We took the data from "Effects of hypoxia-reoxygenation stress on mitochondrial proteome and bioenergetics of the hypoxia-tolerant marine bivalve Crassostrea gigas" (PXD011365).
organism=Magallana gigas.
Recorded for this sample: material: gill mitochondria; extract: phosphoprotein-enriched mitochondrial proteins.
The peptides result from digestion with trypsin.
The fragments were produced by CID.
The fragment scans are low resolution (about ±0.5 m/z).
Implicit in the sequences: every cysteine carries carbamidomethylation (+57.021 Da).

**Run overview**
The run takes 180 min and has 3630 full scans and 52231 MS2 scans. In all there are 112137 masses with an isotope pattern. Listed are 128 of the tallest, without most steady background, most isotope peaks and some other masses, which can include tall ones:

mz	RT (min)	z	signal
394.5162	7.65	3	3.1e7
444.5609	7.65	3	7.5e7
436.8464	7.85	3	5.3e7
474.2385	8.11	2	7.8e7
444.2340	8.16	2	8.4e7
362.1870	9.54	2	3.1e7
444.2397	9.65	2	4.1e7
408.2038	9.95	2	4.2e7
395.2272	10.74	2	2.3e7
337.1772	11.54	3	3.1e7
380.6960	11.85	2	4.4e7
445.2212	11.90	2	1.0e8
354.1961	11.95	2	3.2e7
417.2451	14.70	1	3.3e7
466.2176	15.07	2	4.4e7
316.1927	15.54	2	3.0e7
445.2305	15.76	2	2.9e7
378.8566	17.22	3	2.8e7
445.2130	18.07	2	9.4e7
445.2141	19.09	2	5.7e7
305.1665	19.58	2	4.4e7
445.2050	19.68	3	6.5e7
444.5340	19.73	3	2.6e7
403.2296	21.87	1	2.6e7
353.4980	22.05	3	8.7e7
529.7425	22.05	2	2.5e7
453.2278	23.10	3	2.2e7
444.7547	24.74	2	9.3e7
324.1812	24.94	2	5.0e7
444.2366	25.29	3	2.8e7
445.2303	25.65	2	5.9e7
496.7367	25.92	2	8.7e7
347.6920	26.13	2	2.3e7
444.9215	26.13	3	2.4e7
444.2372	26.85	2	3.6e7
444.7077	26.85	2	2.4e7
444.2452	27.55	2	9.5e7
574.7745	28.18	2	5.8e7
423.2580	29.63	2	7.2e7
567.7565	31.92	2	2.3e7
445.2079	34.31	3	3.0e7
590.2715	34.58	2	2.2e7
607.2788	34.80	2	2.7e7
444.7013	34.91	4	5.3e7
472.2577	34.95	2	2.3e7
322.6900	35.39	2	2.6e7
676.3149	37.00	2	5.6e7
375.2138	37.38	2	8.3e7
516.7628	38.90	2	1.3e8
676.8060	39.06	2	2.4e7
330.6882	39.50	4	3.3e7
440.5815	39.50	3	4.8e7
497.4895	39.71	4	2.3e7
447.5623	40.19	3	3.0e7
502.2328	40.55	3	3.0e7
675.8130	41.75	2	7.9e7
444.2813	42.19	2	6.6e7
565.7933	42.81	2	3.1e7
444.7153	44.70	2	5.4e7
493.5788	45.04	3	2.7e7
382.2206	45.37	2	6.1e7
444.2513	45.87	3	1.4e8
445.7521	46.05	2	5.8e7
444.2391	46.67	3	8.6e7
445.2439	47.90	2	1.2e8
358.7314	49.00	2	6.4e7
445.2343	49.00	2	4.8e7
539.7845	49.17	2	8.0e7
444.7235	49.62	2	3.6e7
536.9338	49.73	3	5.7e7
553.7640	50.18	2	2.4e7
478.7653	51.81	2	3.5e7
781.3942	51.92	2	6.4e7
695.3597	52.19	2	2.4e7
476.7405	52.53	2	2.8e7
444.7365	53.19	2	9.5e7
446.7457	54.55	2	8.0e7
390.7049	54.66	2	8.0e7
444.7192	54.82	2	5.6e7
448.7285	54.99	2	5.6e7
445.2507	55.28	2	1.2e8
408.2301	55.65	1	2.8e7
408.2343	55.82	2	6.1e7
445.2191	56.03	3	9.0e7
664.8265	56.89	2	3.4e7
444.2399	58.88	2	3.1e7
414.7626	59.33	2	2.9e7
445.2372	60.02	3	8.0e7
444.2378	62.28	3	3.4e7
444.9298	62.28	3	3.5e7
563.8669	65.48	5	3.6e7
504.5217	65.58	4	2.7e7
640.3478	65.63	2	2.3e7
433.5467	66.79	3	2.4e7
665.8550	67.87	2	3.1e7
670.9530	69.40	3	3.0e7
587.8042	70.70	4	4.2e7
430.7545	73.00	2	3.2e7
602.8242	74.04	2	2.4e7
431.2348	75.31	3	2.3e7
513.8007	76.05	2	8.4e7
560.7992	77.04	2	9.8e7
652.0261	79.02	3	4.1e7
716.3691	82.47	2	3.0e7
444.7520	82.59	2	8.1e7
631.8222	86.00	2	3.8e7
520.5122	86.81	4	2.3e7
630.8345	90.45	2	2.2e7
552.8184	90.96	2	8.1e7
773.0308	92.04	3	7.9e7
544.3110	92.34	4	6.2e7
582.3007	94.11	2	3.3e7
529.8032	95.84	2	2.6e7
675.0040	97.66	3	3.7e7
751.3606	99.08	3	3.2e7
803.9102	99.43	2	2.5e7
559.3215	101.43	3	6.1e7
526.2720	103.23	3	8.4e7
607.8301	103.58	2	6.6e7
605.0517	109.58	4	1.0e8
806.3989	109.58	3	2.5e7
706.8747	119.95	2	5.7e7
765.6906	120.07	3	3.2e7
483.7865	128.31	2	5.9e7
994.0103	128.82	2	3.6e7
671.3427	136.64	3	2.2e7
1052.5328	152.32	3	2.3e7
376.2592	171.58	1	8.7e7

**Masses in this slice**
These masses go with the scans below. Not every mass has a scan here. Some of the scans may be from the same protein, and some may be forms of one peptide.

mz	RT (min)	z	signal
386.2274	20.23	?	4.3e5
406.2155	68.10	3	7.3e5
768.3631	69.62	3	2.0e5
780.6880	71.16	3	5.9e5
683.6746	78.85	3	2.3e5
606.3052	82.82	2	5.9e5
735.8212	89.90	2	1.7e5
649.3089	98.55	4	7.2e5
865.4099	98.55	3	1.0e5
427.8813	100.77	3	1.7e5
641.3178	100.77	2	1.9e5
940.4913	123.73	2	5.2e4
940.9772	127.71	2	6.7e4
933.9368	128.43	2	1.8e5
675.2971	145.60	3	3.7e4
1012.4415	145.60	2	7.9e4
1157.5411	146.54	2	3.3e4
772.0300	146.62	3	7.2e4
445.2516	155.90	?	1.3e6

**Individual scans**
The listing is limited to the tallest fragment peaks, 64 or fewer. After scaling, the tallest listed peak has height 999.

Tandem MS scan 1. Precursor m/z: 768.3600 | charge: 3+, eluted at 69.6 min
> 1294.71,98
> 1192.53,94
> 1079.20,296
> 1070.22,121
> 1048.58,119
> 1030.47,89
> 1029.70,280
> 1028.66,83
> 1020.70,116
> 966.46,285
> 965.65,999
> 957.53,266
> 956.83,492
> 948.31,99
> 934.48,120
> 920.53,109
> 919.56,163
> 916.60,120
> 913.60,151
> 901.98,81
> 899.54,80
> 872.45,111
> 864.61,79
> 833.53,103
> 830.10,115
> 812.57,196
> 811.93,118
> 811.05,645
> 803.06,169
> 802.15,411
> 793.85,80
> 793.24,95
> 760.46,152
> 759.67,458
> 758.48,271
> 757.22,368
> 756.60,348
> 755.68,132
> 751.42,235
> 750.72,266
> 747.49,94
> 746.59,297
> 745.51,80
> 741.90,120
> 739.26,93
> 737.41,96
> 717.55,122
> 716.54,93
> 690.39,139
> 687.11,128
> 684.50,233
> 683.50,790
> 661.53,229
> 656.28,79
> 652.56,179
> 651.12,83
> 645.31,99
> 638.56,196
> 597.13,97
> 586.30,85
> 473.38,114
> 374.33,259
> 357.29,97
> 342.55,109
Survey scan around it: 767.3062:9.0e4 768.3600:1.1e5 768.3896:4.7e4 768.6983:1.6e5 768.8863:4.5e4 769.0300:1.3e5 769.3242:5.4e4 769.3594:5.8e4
Interpreted peaks: y3 at 374.33, y4 at 473.38, y6 at 683.50, y6^2 at 342.55, y7 at 812.57, y8 at 913.60, y9 at 1028.66, y13^2 at 716.54, y15^2 at 830.10, b6 at 645.31, b7 at 758.48, b8 at 872.45, b12^2 at 638.56, b14^2 at 746.59, b15^2 at 811.05, b18^2 at 965.65, b19^2 at 1029.70, b20^2 at 1079.20, y3-NH3 at 357.29, b15-H2O^2 at 802.15, b19-H2O^2 at 1020.70, b20-H2O^2 at 1070.22, y6 M+1 at 684.50
Top hit: HESYGAINSNDSDTEPLVQVK
ID confidence: strong
From: Zinc transporter 2 (A0A8W8N9K7, Magallana gigas)

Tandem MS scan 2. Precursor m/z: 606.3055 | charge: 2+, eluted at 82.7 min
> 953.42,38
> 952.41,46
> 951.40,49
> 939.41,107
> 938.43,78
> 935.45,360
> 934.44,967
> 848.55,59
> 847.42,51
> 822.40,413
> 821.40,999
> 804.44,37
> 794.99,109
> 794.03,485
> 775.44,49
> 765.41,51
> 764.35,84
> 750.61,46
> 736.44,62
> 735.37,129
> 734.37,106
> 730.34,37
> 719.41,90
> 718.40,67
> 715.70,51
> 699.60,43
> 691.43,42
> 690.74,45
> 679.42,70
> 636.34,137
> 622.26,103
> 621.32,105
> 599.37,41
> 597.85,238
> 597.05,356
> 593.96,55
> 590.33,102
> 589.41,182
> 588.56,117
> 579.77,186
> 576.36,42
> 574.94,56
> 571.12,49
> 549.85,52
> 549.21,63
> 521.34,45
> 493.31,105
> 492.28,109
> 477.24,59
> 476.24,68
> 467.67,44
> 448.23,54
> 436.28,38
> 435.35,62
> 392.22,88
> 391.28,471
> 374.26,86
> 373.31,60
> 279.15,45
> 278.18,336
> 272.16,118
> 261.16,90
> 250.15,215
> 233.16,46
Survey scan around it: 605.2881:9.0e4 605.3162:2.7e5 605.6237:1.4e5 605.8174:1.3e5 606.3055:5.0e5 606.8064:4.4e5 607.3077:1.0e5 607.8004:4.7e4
Interpreted peaks: y2 at 261.16, y3 at 374.26, y4 at 521.34, y5 at 636.34, y6 at 764.35, y7 at 821.40, y8 at 934.44, b2 at 278.18, b3 at 391.28, b4 at 448.23, b5 at 576.36, b6 at 691.43, b8 at 951.40, y7-NH3 at 804.44, b3-H2O at 373.31, a2 at 250.15, precursor-H2O^2 at 597.05, b3 M+1 at 392.22, y6 M+1 at 765.41, y7 M+1 at 822.40, y8 M+1 at 935.45
Top hit: NYLGQDFINK
ID confidence: very strong
From: Transferrin-like domain-containing protein (A0A8W8IMA9, Magallana gigas)

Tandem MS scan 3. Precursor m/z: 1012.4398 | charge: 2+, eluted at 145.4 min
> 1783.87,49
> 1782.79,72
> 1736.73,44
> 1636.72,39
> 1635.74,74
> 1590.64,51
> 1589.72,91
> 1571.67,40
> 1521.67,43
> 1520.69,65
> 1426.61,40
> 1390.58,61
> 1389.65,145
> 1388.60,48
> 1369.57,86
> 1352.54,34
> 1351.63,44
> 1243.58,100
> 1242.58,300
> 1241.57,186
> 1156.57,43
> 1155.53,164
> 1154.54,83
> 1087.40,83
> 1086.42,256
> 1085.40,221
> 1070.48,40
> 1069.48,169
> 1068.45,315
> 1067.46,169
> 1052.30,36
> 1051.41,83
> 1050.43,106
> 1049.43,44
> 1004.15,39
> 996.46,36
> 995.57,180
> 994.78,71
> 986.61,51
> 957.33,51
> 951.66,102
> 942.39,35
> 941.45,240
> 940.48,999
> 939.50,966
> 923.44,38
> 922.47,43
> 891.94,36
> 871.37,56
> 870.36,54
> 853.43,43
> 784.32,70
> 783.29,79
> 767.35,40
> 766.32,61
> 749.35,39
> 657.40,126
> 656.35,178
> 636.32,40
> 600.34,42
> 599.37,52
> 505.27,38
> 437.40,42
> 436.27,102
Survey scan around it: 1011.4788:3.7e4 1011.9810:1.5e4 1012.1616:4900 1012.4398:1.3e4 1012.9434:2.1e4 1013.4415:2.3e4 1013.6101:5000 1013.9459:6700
Interpreted peaks: y3 at 436.27, y4 at 599.37, y5 at 656.35, y7 at 939.50, y8 at 1067.46, y9 at 1154.54, y10 at 1241.57, y11 at 1388.60, b4 at 505.27, b5 at 636.32, b6 at 783.29, b7 at 870.36, b8 at 957.33, b9 at 1085.40, y7-NH3 at 922.47, y8-NH3 at 1050.43, b6-NH3 at 766.32, b7-NH3 at 853.43, b8-NH3 at 940.48, b9-NH3 at 1068.45, b11-NH3 at 1351.63, b13-NH3 at 1571.67, y3 M+1 at 437.40, b8-NH3 M+1 at 941.45, y8-NH3 M+1 at 1051.41, b9-NH3 M+1 at 1069.48, b11-NH3 M+1 at 1352.54
Top hit: NQFDMFSSQPWGYFNR
ID confidence: very strong
From: Transferrin-like domain-containing protein (A0A8W8IMA9, Magallana gigas)

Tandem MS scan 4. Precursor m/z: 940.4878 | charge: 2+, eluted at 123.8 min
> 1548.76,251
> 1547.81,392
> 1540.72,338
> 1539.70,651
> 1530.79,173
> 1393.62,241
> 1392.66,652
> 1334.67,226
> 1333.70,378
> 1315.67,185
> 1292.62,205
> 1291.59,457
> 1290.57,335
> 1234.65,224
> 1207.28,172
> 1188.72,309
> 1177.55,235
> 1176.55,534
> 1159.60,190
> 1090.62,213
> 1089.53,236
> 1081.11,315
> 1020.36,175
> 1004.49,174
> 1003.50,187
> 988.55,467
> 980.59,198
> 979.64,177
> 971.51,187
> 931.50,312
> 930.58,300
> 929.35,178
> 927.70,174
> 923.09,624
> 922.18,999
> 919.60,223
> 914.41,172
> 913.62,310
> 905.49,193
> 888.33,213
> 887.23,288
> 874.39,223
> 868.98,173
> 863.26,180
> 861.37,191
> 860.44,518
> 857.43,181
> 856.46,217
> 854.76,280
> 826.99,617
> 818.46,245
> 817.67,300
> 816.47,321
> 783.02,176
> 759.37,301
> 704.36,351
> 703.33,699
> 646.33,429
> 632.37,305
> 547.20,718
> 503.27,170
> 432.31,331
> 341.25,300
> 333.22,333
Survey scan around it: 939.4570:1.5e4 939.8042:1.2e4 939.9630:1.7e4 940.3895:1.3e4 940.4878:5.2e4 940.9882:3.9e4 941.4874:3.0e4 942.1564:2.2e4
Interpreted peaks: y3 at 333.22, y4 at 432.31, y5 at 547.20, y6 at 646.33, y7 at 759.37, y8 at 860.44, y9 at 988.55, y10 at 1089.53, y11 at 1176.55, y12 at 1291.59, y13 at 1392.66, y14 at 1539.70, y15^2 at 826.99, b3 at 341.25, b9 at 1020.36, b11 at 1234.65, b12 at 1333.70, b14 at 1547.81, y9-NH3 at 971.51, y11-NH3 at 1159.60, b8-H2O at 874.39, b9-NH3 at 1003.50, b12-H2O at 1315.67, b14-NH3 at 1530.79, precursor-H2O^2 at 931.50, y8 M+1 at 861.37, y11 M+1 at 1177.55, y12 M+1 at 1292.62, b12 M+1 at 1334.67, y13 M+1 at 1393.62, y14 M+1 at 1540.72, b14 M+1 at 1548.76
Top hit: NLLFTDSTQTLVDVGEK
ID confidence: very strong
From: Transferrin-like domain-containing protein (A0A8W8IMA9, Magallana gigas)

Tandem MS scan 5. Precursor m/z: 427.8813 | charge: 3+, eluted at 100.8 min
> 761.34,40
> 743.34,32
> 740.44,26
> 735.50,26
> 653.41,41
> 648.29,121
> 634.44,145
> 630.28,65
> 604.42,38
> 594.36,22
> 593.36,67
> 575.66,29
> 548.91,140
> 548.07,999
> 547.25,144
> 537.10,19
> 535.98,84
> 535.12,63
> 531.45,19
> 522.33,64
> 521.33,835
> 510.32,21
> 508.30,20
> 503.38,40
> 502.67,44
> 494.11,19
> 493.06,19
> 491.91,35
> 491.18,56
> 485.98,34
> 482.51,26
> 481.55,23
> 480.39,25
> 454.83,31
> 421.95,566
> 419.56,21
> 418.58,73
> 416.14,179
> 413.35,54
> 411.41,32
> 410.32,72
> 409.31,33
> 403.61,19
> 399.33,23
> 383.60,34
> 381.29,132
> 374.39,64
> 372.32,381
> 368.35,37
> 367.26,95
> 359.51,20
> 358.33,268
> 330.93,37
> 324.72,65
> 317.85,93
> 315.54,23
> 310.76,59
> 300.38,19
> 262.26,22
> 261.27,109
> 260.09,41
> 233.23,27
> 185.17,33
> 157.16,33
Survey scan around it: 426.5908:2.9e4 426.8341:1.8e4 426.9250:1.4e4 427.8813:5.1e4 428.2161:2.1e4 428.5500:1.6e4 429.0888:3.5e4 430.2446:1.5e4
Interpreted peaks: y4 at 521.33, y4^2 at 261.27, y5 at 634.44, y5^2 at 317.85, y6 at 735.50, b3 at 416.14, b4 at 547.25, b5 at 648.29, b5^2 at 324.72, b6 at 761.34, b6^2 at 381.29, b7^2 at 454.83, b5-H2O at 630.28, b6-H2O at 743.34, b6-H2O^2 at 372.32, precursor-H2O^3 at 421.95, y4 M+1 at 522.33
Top hit: DHYMTLFNLK
ID confidence: very strong
From: Transferrin-like domain-containing protein (A0A8W8IMA9, Magallana gigas)

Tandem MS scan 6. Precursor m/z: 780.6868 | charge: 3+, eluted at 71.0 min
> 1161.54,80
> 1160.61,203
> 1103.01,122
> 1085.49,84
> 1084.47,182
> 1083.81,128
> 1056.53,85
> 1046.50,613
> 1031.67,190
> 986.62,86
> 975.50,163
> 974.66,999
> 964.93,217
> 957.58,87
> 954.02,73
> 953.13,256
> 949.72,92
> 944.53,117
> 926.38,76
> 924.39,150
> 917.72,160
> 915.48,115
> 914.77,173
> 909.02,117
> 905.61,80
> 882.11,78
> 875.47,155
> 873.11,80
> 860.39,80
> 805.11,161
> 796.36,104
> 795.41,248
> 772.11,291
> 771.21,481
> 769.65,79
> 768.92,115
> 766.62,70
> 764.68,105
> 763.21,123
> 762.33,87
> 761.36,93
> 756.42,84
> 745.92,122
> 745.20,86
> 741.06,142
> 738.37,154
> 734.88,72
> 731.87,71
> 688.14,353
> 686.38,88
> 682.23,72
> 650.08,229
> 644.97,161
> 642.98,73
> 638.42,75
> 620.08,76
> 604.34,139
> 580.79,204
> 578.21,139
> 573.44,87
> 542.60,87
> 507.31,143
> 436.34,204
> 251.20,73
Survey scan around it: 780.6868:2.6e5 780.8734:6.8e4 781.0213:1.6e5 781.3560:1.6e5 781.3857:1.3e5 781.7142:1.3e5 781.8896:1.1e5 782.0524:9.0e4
Interpreted peaks: y4 at 436.34, y5 at 507.31, y6 at 578.21, y7 at 738.37, y8 at 795.41, y9 at 924.39, y10 at 1084.47, y12^2 at 642.98, y14^2 at 741.06, y15^2 at 805.11, y17^2 at 926.38, y18^2 at 974.66, y19^2 at 1031.67, y19^3 at 688.14, b5 at 604.34, b7 at 860.39, b8 at 957.58, b9 at 1056.53, b15^2 at 882.11, b17^2 at 953.13, b20^2 at 1083.81, y14-H2O^2 at 731.87, b11-H2O^2 at 620.08, b15-H2O^2 at 873.11, a2 at 251.20, y8 M+1 at 796.36, y10 M+1 at 1085.49
Top hit: DYNPNQKPVSLCEGCAAGGFR
ID confidence: very strong
From: Transferrin-like domain-containing protein (A0A8W8IMA9, Magallana gigas)

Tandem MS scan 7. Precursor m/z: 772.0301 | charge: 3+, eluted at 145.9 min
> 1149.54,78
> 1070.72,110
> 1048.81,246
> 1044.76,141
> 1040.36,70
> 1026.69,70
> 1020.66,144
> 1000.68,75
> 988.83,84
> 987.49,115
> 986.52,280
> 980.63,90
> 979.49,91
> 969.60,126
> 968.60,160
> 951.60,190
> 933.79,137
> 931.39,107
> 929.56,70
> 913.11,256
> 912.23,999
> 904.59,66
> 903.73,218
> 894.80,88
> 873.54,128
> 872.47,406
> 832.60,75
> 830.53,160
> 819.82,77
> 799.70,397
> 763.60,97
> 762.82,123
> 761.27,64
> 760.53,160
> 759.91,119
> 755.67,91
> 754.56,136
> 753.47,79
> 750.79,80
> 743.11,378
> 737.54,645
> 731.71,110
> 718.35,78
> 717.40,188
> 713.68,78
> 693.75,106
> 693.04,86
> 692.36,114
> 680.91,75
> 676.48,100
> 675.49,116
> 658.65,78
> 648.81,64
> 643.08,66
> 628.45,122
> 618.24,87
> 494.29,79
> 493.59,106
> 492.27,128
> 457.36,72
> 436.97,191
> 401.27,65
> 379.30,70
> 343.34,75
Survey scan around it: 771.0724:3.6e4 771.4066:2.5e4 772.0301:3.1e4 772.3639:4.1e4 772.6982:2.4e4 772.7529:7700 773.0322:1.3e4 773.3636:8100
Interpreted peaks: y3 at 343.34, y4 at 457.36, y6 at 628.45, y8 at 872.47, y8^2 at 436.97, y9 at 986.52, y10 at 1149.54, y11^2 at 648.81, y12^2 at 692.36, y13^2 at 743.11, y14^2 at 799.70, y17^2 at 912.23, y19^2 at 1048.81, b3 at 379.30, b4 at 492.27, b7 at 717.40, b8 at 830.53, b9 at 931.39, b17^2 at 929.56, b20^2 at 1070.72, y18^2 or y9-H2O at 968.60, b7 M+1 at 718.35, y8 M+1 at 873.54, y9 M+1 at 987.49
Top hit: SMCLPGALTSFYNPFGNNPAR
ID confidence: very strong
From: Transferrin-like domain-containing protein (A0A8W8IMA9, Magallana gigas)

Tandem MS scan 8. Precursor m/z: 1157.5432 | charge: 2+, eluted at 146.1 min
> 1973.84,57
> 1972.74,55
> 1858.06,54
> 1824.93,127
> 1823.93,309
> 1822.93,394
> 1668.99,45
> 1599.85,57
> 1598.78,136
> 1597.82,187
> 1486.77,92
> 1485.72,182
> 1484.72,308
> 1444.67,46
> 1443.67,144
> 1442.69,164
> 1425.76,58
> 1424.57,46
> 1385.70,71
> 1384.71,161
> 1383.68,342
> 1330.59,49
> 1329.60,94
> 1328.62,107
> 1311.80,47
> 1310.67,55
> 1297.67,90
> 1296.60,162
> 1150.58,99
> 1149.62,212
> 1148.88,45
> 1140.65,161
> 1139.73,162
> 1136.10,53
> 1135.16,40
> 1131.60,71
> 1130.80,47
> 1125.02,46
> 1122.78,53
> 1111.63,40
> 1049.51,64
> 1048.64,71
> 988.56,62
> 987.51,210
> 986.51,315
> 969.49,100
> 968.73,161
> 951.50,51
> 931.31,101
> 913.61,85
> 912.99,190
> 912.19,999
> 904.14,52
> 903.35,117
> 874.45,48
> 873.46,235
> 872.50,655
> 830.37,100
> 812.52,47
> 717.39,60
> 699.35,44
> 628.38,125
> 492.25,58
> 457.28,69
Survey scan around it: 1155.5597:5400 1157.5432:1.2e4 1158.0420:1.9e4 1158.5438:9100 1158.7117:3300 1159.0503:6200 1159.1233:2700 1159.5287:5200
Same neutral mass as scan 7, in a different charge state and at about the same time. The peaks in common include that scan's b9, y4, y6, y8, y9, y10, y17^2 and y19^2.
Interpreted peaks: y4 at 457.28, y6 at 628.38, y8 at 872.50, y9 at 986.51, y10 at 1149.62, y11 at 1296.60, y12 at 1383.68, y13 at 1484.72, y14 at 1597.82, y17 at 1822.93, y17^2 at 912.19, y18^2 at 968.73, y19^2 at 1048.64, b4 at 492.25, b7 at 717.39, b8 at 830.37, b9 at 931.31, b12 at 1328.62, b13 at 1442.69, b17 at 1858.06, y10-H2O at 1131.60, b7-H2O at 699.35, b8-H2O at 812.52, b9-H2O at 913.61, b12-H2O at 1310.67, b13-H2O at 1424.57, b13-NH3 at 1425.76, y8 M+1 at 873.46, y9 M+1 at 987.51, y10 M+1 at 1150.58, y11 M+1 at 1297.67, b12-H2O M+1 at 1311.80, b12 M+1 at 1329.60, y12 M+1 at 1384.71, b13 M+1 at 1443.67, y13 M+1 at 1485.72, y14 M+1 at 1598.78, y17 M+1 at 1823.93
Top hit: SMCLPGALTSFYNPFGNNPAR
ID confidence: very strong
From: Transferrin-like domain-containing protein (A0A8W8IMA9, Magallana gigas)

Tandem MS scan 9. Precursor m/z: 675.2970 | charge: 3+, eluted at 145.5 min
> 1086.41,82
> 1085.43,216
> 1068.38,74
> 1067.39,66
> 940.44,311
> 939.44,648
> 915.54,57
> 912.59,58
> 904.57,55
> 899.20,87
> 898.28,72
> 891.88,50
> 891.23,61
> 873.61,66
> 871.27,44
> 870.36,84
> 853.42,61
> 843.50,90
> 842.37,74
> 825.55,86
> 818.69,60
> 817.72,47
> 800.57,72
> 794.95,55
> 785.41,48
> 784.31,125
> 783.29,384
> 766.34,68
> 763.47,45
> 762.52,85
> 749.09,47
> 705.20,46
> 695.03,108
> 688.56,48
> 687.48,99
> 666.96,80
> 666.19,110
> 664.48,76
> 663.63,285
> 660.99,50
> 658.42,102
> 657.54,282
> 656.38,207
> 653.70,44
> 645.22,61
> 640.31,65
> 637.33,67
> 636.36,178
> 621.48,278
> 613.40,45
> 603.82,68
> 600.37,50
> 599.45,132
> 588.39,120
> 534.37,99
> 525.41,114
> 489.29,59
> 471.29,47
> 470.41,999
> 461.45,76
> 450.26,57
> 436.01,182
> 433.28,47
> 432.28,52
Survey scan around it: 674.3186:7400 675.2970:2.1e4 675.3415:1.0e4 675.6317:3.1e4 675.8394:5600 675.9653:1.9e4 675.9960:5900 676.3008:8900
Same neutral mass as scan 3, at another charge and at about the same time. The peaks in common include scan 3's b5, b6, b7, b9, y4, y5 and y7.
Interpreted peaks: y4 at 599.45, y5 at 656.38, y6 at 842.37, y7 at 939.44, y10^2 at 621.48, y11^2 at 695.03, b5 at 636.36, b6 at 783.29, b7 at 870.36, b9 at 1085.43, b13^2 at 794.95, b6-NH3 at 766.34, y7^2 or b8-H2O^2 at 470.41, y8^2 or b9-H2O^2 at 534.37, y4 M+1 at 600.37, b5 M+1 at 637.33, b6 M+1 at 784.31, b7 M+1 at 871.27, y7 M+1 at 940.44, b9 M+1 at 1086.41
Top hit: NQFDMFSSQPWGYFNR
ID confidence: very strong
From: Transferrin-like domain-containing protein (A0A8W8IMA9, Magallana gigas)

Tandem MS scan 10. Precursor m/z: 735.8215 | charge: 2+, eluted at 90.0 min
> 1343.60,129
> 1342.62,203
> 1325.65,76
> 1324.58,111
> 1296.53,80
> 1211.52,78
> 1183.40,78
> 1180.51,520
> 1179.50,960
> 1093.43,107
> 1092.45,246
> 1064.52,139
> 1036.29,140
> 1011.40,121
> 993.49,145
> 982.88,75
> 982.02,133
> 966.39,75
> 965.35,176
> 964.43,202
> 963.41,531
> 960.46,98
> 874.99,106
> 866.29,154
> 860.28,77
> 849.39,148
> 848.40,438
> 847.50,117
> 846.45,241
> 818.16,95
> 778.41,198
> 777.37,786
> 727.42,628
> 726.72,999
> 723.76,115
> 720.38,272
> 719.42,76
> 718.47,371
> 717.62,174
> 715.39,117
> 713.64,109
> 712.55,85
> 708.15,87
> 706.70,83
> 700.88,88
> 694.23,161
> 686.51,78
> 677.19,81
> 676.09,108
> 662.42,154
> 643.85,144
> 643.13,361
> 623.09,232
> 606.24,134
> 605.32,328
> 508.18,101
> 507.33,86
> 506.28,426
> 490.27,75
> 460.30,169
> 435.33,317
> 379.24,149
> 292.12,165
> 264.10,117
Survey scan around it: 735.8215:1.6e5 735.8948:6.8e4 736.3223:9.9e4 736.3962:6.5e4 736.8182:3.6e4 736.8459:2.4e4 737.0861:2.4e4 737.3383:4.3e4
Interpreted peaks: y3 at 435.33, y4 at 506.28, y5 at 605.32, y6 at 720.38, y7 at 777.37, y8 at 848.40, y9 at 963.41, y10 at 1092.45, y11 at 1179.50, b2 at 292.12, b4 at 508.18, b5 at 623.09, b6 at 694.23, b8 at 866.29, b10 at 1036.29, b11 at 1183.40, b12 at 1296.53, b4-H2O at 490.27, b6-H2O at 676.09, a2 at 264.10, precursor-H2O^2 at 726.72, y4 M+1 at 507.33, y5 M+1 at 606.24, y7 M+1 at 778.41, y8 M+1 at 849.39, y9 M+1 at 964.43, y10 M+1 at 1093.43, y11 M+1 at 1180.51
Top hit: CMSEDAGDVAFLR
ID confidence: very strong
From: Transferrin-like domain-containing protein (A0A8W8IMA9, Magallana gigas)

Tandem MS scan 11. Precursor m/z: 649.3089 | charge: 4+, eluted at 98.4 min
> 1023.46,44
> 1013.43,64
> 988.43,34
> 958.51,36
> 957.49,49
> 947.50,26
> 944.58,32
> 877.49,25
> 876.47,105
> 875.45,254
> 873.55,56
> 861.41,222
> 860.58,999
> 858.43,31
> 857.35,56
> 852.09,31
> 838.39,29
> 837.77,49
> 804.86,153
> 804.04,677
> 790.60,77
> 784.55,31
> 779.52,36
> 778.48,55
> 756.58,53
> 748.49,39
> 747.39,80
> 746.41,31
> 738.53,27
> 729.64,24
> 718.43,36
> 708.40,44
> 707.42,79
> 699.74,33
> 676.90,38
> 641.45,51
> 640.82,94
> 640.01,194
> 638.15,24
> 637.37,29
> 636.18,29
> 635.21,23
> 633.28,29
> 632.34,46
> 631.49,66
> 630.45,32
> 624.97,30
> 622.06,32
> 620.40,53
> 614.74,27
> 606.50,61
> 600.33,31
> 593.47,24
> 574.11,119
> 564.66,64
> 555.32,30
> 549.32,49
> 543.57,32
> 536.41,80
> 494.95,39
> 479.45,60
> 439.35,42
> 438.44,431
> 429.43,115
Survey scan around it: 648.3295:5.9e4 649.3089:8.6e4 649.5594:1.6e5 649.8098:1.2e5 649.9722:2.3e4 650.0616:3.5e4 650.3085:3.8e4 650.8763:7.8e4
Interpreted peaks: y5 at 549.32, y6 at 620.40, y7 at 707.42, y8 at 778.48, y9 at 875.45, y9^2 at 438.44, b13^2 at 804.04, b14^2 at 860.58, b14^3 at 574.11, y7 M+1 at 708.40, y9 M+1 at 876.47
Top hit: THIDDWENCHLGQIPASAMVTAK
ID confidence: strong
From: Transferrin-like domain-containing protein (A0A8W8IMA9, Magallana gigas)

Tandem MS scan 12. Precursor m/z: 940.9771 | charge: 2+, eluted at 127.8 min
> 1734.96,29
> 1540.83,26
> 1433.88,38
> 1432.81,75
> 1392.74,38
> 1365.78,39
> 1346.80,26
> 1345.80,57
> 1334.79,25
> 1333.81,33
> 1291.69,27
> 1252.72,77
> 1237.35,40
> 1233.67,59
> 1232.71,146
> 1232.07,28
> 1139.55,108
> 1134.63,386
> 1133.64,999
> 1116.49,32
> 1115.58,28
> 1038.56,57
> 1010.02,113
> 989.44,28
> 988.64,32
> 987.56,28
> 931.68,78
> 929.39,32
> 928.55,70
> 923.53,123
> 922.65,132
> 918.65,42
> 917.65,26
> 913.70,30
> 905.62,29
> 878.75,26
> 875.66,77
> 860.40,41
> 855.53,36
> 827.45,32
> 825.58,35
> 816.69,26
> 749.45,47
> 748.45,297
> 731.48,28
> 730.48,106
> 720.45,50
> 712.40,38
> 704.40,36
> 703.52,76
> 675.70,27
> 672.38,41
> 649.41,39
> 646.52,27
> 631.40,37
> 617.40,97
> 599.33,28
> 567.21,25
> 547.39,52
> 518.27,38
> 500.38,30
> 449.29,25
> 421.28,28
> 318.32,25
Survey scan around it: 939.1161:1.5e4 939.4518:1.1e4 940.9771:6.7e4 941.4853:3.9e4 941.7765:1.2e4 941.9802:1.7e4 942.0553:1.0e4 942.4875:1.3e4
Interpreted peaks: y5 at 547.39, y8 at 923.53, y9 at 1038.56, y10 at 1139.55, y11 at 1252.72, y12 at 1365.78, b8-H2O at 825.58
Top hit: EASDIILTDDNFTSIVK
ID confidence: strong
From: Calcium-transporting ATPase (A0A8W8LZZ6, Magallana gigas)

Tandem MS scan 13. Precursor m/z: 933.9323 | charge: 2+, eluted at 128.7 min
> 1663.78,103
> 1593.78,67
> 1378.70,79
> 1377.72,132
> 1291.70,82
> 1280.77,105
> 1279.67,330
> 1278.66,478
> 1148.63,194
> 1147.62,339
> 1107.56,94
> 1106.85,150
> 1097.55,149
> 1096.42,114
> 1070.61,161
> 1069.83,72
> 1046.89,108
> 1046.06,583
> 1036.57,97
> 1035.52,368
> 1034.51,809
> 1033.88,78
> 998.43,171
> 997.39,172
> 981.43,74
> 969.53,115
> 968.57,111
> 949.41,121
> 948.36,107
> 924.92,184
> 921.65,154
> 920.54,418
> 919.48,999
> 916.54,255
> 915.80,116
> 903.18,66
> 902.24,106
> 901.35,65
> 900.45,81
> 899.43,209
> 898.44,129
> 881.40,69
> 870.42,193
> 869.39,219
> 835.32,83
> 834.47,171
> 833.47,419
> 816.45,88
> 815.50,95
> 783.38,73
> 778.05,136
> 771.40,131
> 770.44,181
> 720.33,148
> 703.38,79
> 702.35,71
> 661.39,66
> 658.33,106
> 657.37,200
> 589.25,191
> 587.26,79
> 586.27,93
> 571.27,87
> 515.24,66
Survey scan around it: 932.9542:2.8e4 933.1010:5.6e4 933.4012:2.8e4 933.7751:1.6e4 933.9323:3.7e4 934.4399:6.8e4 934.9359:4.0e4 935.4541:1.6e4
Interpreted peaks: y9 at 919.48, y10 at 1034.51, y11 at 1147.62, y12 at 1278.66, y13 at 1377.72, b6 at 589.25, b7 at 720.33, b8 at 833.47, b9 at 948.36, b16 at 1663.78, b6-H2O at 571.27, b7-H2O at 702.35, b8-H2O at 815.50, precursor-H2O^2 at 924.92, b8 M+1 at 834.47, y9 M+1 at 920.54, y10 M+1 at 1035.52, y11 M+1 at 1148.63, y12 M+1 at 1279.67, y13 M+1 at 1378.70
Top hit: GDADMVMLDPGDVYLAGK
ID confidence: strong
From: Transferrin-like domain-containing protein (A0A8W8IMA9, Magallana gigas)

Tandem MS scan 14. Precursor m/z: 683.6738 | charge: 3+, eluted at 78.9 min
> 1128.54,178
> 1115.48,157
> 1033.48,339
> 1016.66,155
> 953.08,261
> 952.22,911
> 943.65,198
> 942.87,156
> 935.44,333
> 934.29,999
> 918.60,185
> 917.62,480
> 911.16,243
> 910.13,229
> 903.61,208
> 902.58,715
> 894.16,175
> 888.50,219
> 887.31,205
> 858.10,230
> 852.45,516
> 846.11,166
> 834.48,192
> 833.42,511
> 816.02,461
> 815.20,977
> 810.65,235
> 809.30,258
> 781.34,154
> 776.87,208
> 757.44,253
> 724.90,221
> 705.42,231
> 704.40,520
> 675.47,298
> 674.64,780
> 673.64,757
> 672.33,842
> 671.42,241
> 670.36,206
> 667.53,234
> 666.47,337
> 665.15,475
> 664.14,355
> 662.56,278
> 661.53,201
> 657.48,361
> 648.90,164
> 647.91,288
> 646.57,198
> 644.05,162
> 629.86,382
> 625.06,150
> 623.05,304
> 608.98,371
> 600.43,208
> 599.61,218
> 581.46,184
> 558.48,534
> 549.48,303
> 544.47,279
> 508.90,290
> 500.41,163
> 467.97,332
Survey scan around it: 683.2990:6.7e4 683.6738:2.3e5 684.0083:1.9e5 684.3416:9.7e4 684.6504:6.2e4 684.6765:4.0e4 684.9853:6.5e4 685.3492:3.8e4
Interpreted peaks: y5 at 544.47, y6 at 704.40, y7 at 833.42, y8 at 934.29, y9 at 1033.48, y10^2 at 581.46, b7 at 757.44, b8 at 888.50, b10 at 1115.48, b10^2 at 558.48, b11^2 at 608.98, b12^2 at 673.64, b15^2 at 846.11, b16^2 at 902.58, b17^2 at 952.22, b14^2 or y14^2 at 810.65, y6 M+1 at 705.42, y7 M+1 at 834.48, y8 M+1 at 935.44
Top hit: KN[+0.9840]GQTNIMQVTECNAIVK
ID confidence: moderate
Alternatives: KNGQTN[+0.9840]IMQVTECNAIVK (very weak)
These differ only in where the modification sits.
From: Transferrin-like domain-containing protein (A0A8W8IMA9, Magallana gigas)

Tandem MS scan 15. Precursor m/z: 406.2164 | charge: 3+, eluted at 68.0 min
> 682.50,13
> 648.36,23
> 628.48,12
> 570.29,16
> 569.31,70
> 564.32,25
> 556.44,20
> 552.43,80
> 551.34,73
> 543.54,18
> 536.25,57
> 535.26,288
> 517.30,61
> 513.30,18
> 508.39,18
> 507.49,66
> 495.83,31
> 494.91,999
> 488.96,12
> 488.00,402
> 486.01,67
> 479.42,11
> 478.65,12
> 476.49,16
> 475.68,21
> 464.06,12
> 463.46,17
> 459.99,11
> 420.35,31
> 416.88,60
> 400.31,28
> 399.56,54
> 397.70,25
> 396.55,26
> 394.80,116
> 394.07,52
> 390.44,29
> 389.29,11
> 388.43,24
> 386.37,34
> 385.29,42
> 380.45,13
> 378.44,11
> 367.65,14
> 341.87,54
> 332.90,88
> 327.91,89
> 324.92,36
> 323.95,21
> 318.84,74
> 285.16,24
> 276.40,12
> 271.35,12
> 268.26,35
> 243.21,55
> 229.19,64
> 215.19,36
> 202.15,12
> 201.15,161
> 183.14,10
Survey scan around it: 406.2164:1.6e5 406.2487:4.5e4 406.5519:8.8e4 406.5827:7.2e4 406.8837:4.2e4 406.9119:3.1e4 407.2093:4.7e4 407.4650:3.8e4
Interpreted peaks: y3 at 420.35, y4 at 535.26, y5 at 648.36, y7^2 at 416.88, y8^2 at 494.91, b2 at 229.19, b3 at 385.29, b5 at 569.31, b6^2 at 341.87, y4-H2O at 517.30, b6-H2O^2 at 332.90, a2 at 201.15, y4 M+1 at 536.25, b5 M+1 at 570.29
Top hit: DLRPSLDCIK
ID confidence: very strong
From: Transferrin-like domain-containing protein (A0A8W8IMA9, Magallana gigas)

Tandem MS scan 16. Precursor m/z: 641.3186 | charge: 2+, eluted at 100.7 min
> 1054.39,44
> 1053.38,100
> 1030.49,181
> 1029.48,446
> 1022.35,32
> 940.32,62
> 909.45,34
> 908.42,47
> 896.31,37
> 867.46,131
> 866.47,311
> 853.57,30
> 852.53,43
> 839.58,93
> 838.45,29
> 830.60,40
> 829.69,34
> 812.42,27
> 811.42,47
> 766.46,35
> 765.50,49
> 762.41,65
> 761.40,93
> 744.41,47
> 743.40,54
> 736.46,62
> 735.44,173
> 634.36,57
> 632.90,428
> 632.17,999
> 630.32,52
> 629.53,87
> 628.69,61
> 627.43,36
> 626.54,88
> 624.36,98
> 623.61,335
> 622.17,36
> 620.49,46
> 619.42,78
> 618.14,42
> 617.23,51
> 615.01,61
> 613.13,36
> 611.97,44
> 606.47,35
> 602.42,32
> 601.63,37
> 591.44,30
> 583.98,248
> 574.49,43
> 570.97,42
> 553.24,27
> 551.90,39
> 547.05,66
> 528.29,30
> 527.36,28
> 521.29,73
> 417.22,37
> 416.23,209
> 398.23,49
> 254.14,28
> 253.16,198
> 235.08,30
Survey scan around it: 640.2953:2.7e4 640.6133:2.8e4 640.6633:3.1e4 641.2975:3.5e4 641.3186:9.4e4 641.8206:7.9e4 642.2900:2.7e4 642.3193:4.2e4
Same neutral mass as scan 5, at another charge and at about the same time. The peaks in common include that scan's b3, b4, b6, y4, y5 and y6.
Interpreted peaks: y4 at 521.29, y5 at 634.36, y6 at 735.44, y7 at 866.47, y8 at 1029.48, y9^2 at 583.98, b2 at 253.16, b3 at 416.23, b4 at 547.05, b6 at 761.40, b7 at 908.42, b8 at 1022.35, b2-H2O at 235.08, b3-H2O at 398.23, b6-H2O at 743.40, precursor-H2O^2 at 632.17, b3 M+1 at 417.22, y6 M+1 at 736.46, y7 M+1 at 867.46, b7 M+1 at 909.45, y8 M+1 at 1030.49
Top hit: DHYMTLFNLK
ID confidence: very strong
From: Transferrin-like domain-containing protein (A0A8W8IMA9, Magallana gigas)

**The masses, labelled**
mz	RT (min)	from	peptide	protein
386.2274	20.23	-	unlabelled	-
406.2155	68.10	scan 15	DLRPSLDCIK	Transferrin-like domain-containing protein (A0A8W8IMA9)
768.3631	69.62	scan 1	HESYGAINSNDSDTEPLVQVK	Zinc transporter 2 (A0A8W8N9K7)
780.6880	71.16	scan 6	DYNPNQKPVSLCEGCAAGGFR	Transferrin-like domain-containing protein (A0A8W8IMA9)
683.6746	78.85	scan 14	KN[+0.9840]GQTNIMQVTECNAIVK (site uncertain)	Transferrin-like domain-containing protein (A0A8W8IMA9)
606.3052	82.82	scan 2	NYLGQDFINK	Transferrin-like domain-containing protein (A0A8W8IMA9)
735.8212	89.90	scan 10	CMSEDAGDVAFLR	Transferrin-like domain-containing protein (A0A8W8IMA9)
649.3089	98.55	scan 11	THIDDWENCHLGQIPASAMVTAK	Transferrin-like domain-containing protein (A0A8W8IMA9)
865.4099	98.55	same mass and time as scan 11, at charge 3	THIDDWENCHLGQIPASAMVTAK	Transferrin-like domain-containing protein (A0A8W8IMA9)
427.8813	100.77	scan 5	DHYMTLFNLK	Transferrin-like domain-containing protein (A0A8W8IMA9)
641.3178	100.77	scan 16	DHYMTLFNLK	Transferrin-like domain-containing protein (A0A8W8IMA9)
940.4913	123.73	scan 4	NLLFTDSTQTLVDVGEK	Transferrin-like domain-containing protein (A0A8W8IMA9)
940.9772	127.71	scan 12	EASDIILTDDNFTSIVK	Calcium-transporting ATPase (A0A8W8LZZ6)
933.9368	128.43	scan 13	GDADMVMLDPGDVYLAGK	Transferrin-like domain-containing protein (A0A8W8IMA9)
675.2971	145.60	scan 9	NQFDMFSSQPWGYFNR	Transferrin-like domain-containing protein (A0A8W8IMA9)
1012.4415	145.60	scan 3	NQFDMFSSQPWGYFNR	Transferrin-like domain-containing protein (A0A8W8IMA9)
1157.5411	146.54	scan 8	SMCLPGALTSFYNPFGNNPAR	Transferrin-like domain-containing protein (A0A8W8IMA9)
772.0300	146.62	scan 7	SMCLPGALTSFYNPFGNNPAR	Transferrin-like domain-containing protein (A0A8W8IMA9)
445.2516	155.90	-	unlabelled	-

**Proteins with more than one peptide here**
- Scans 2, 3, 4, 5, 6, 7, 8, 9, 10, 11, 13, 14, 15 and 16: 11 peptides of Transferrin-like domain-containing protein (A0A8W8IMA9, Magallana gigas). These scans cover residues 168-185, 193-213, 241-253, 332-347, 349-365, 415-424, 438-455, 484-493, 548-568, 634-656 and 718-727 of its 767 residues.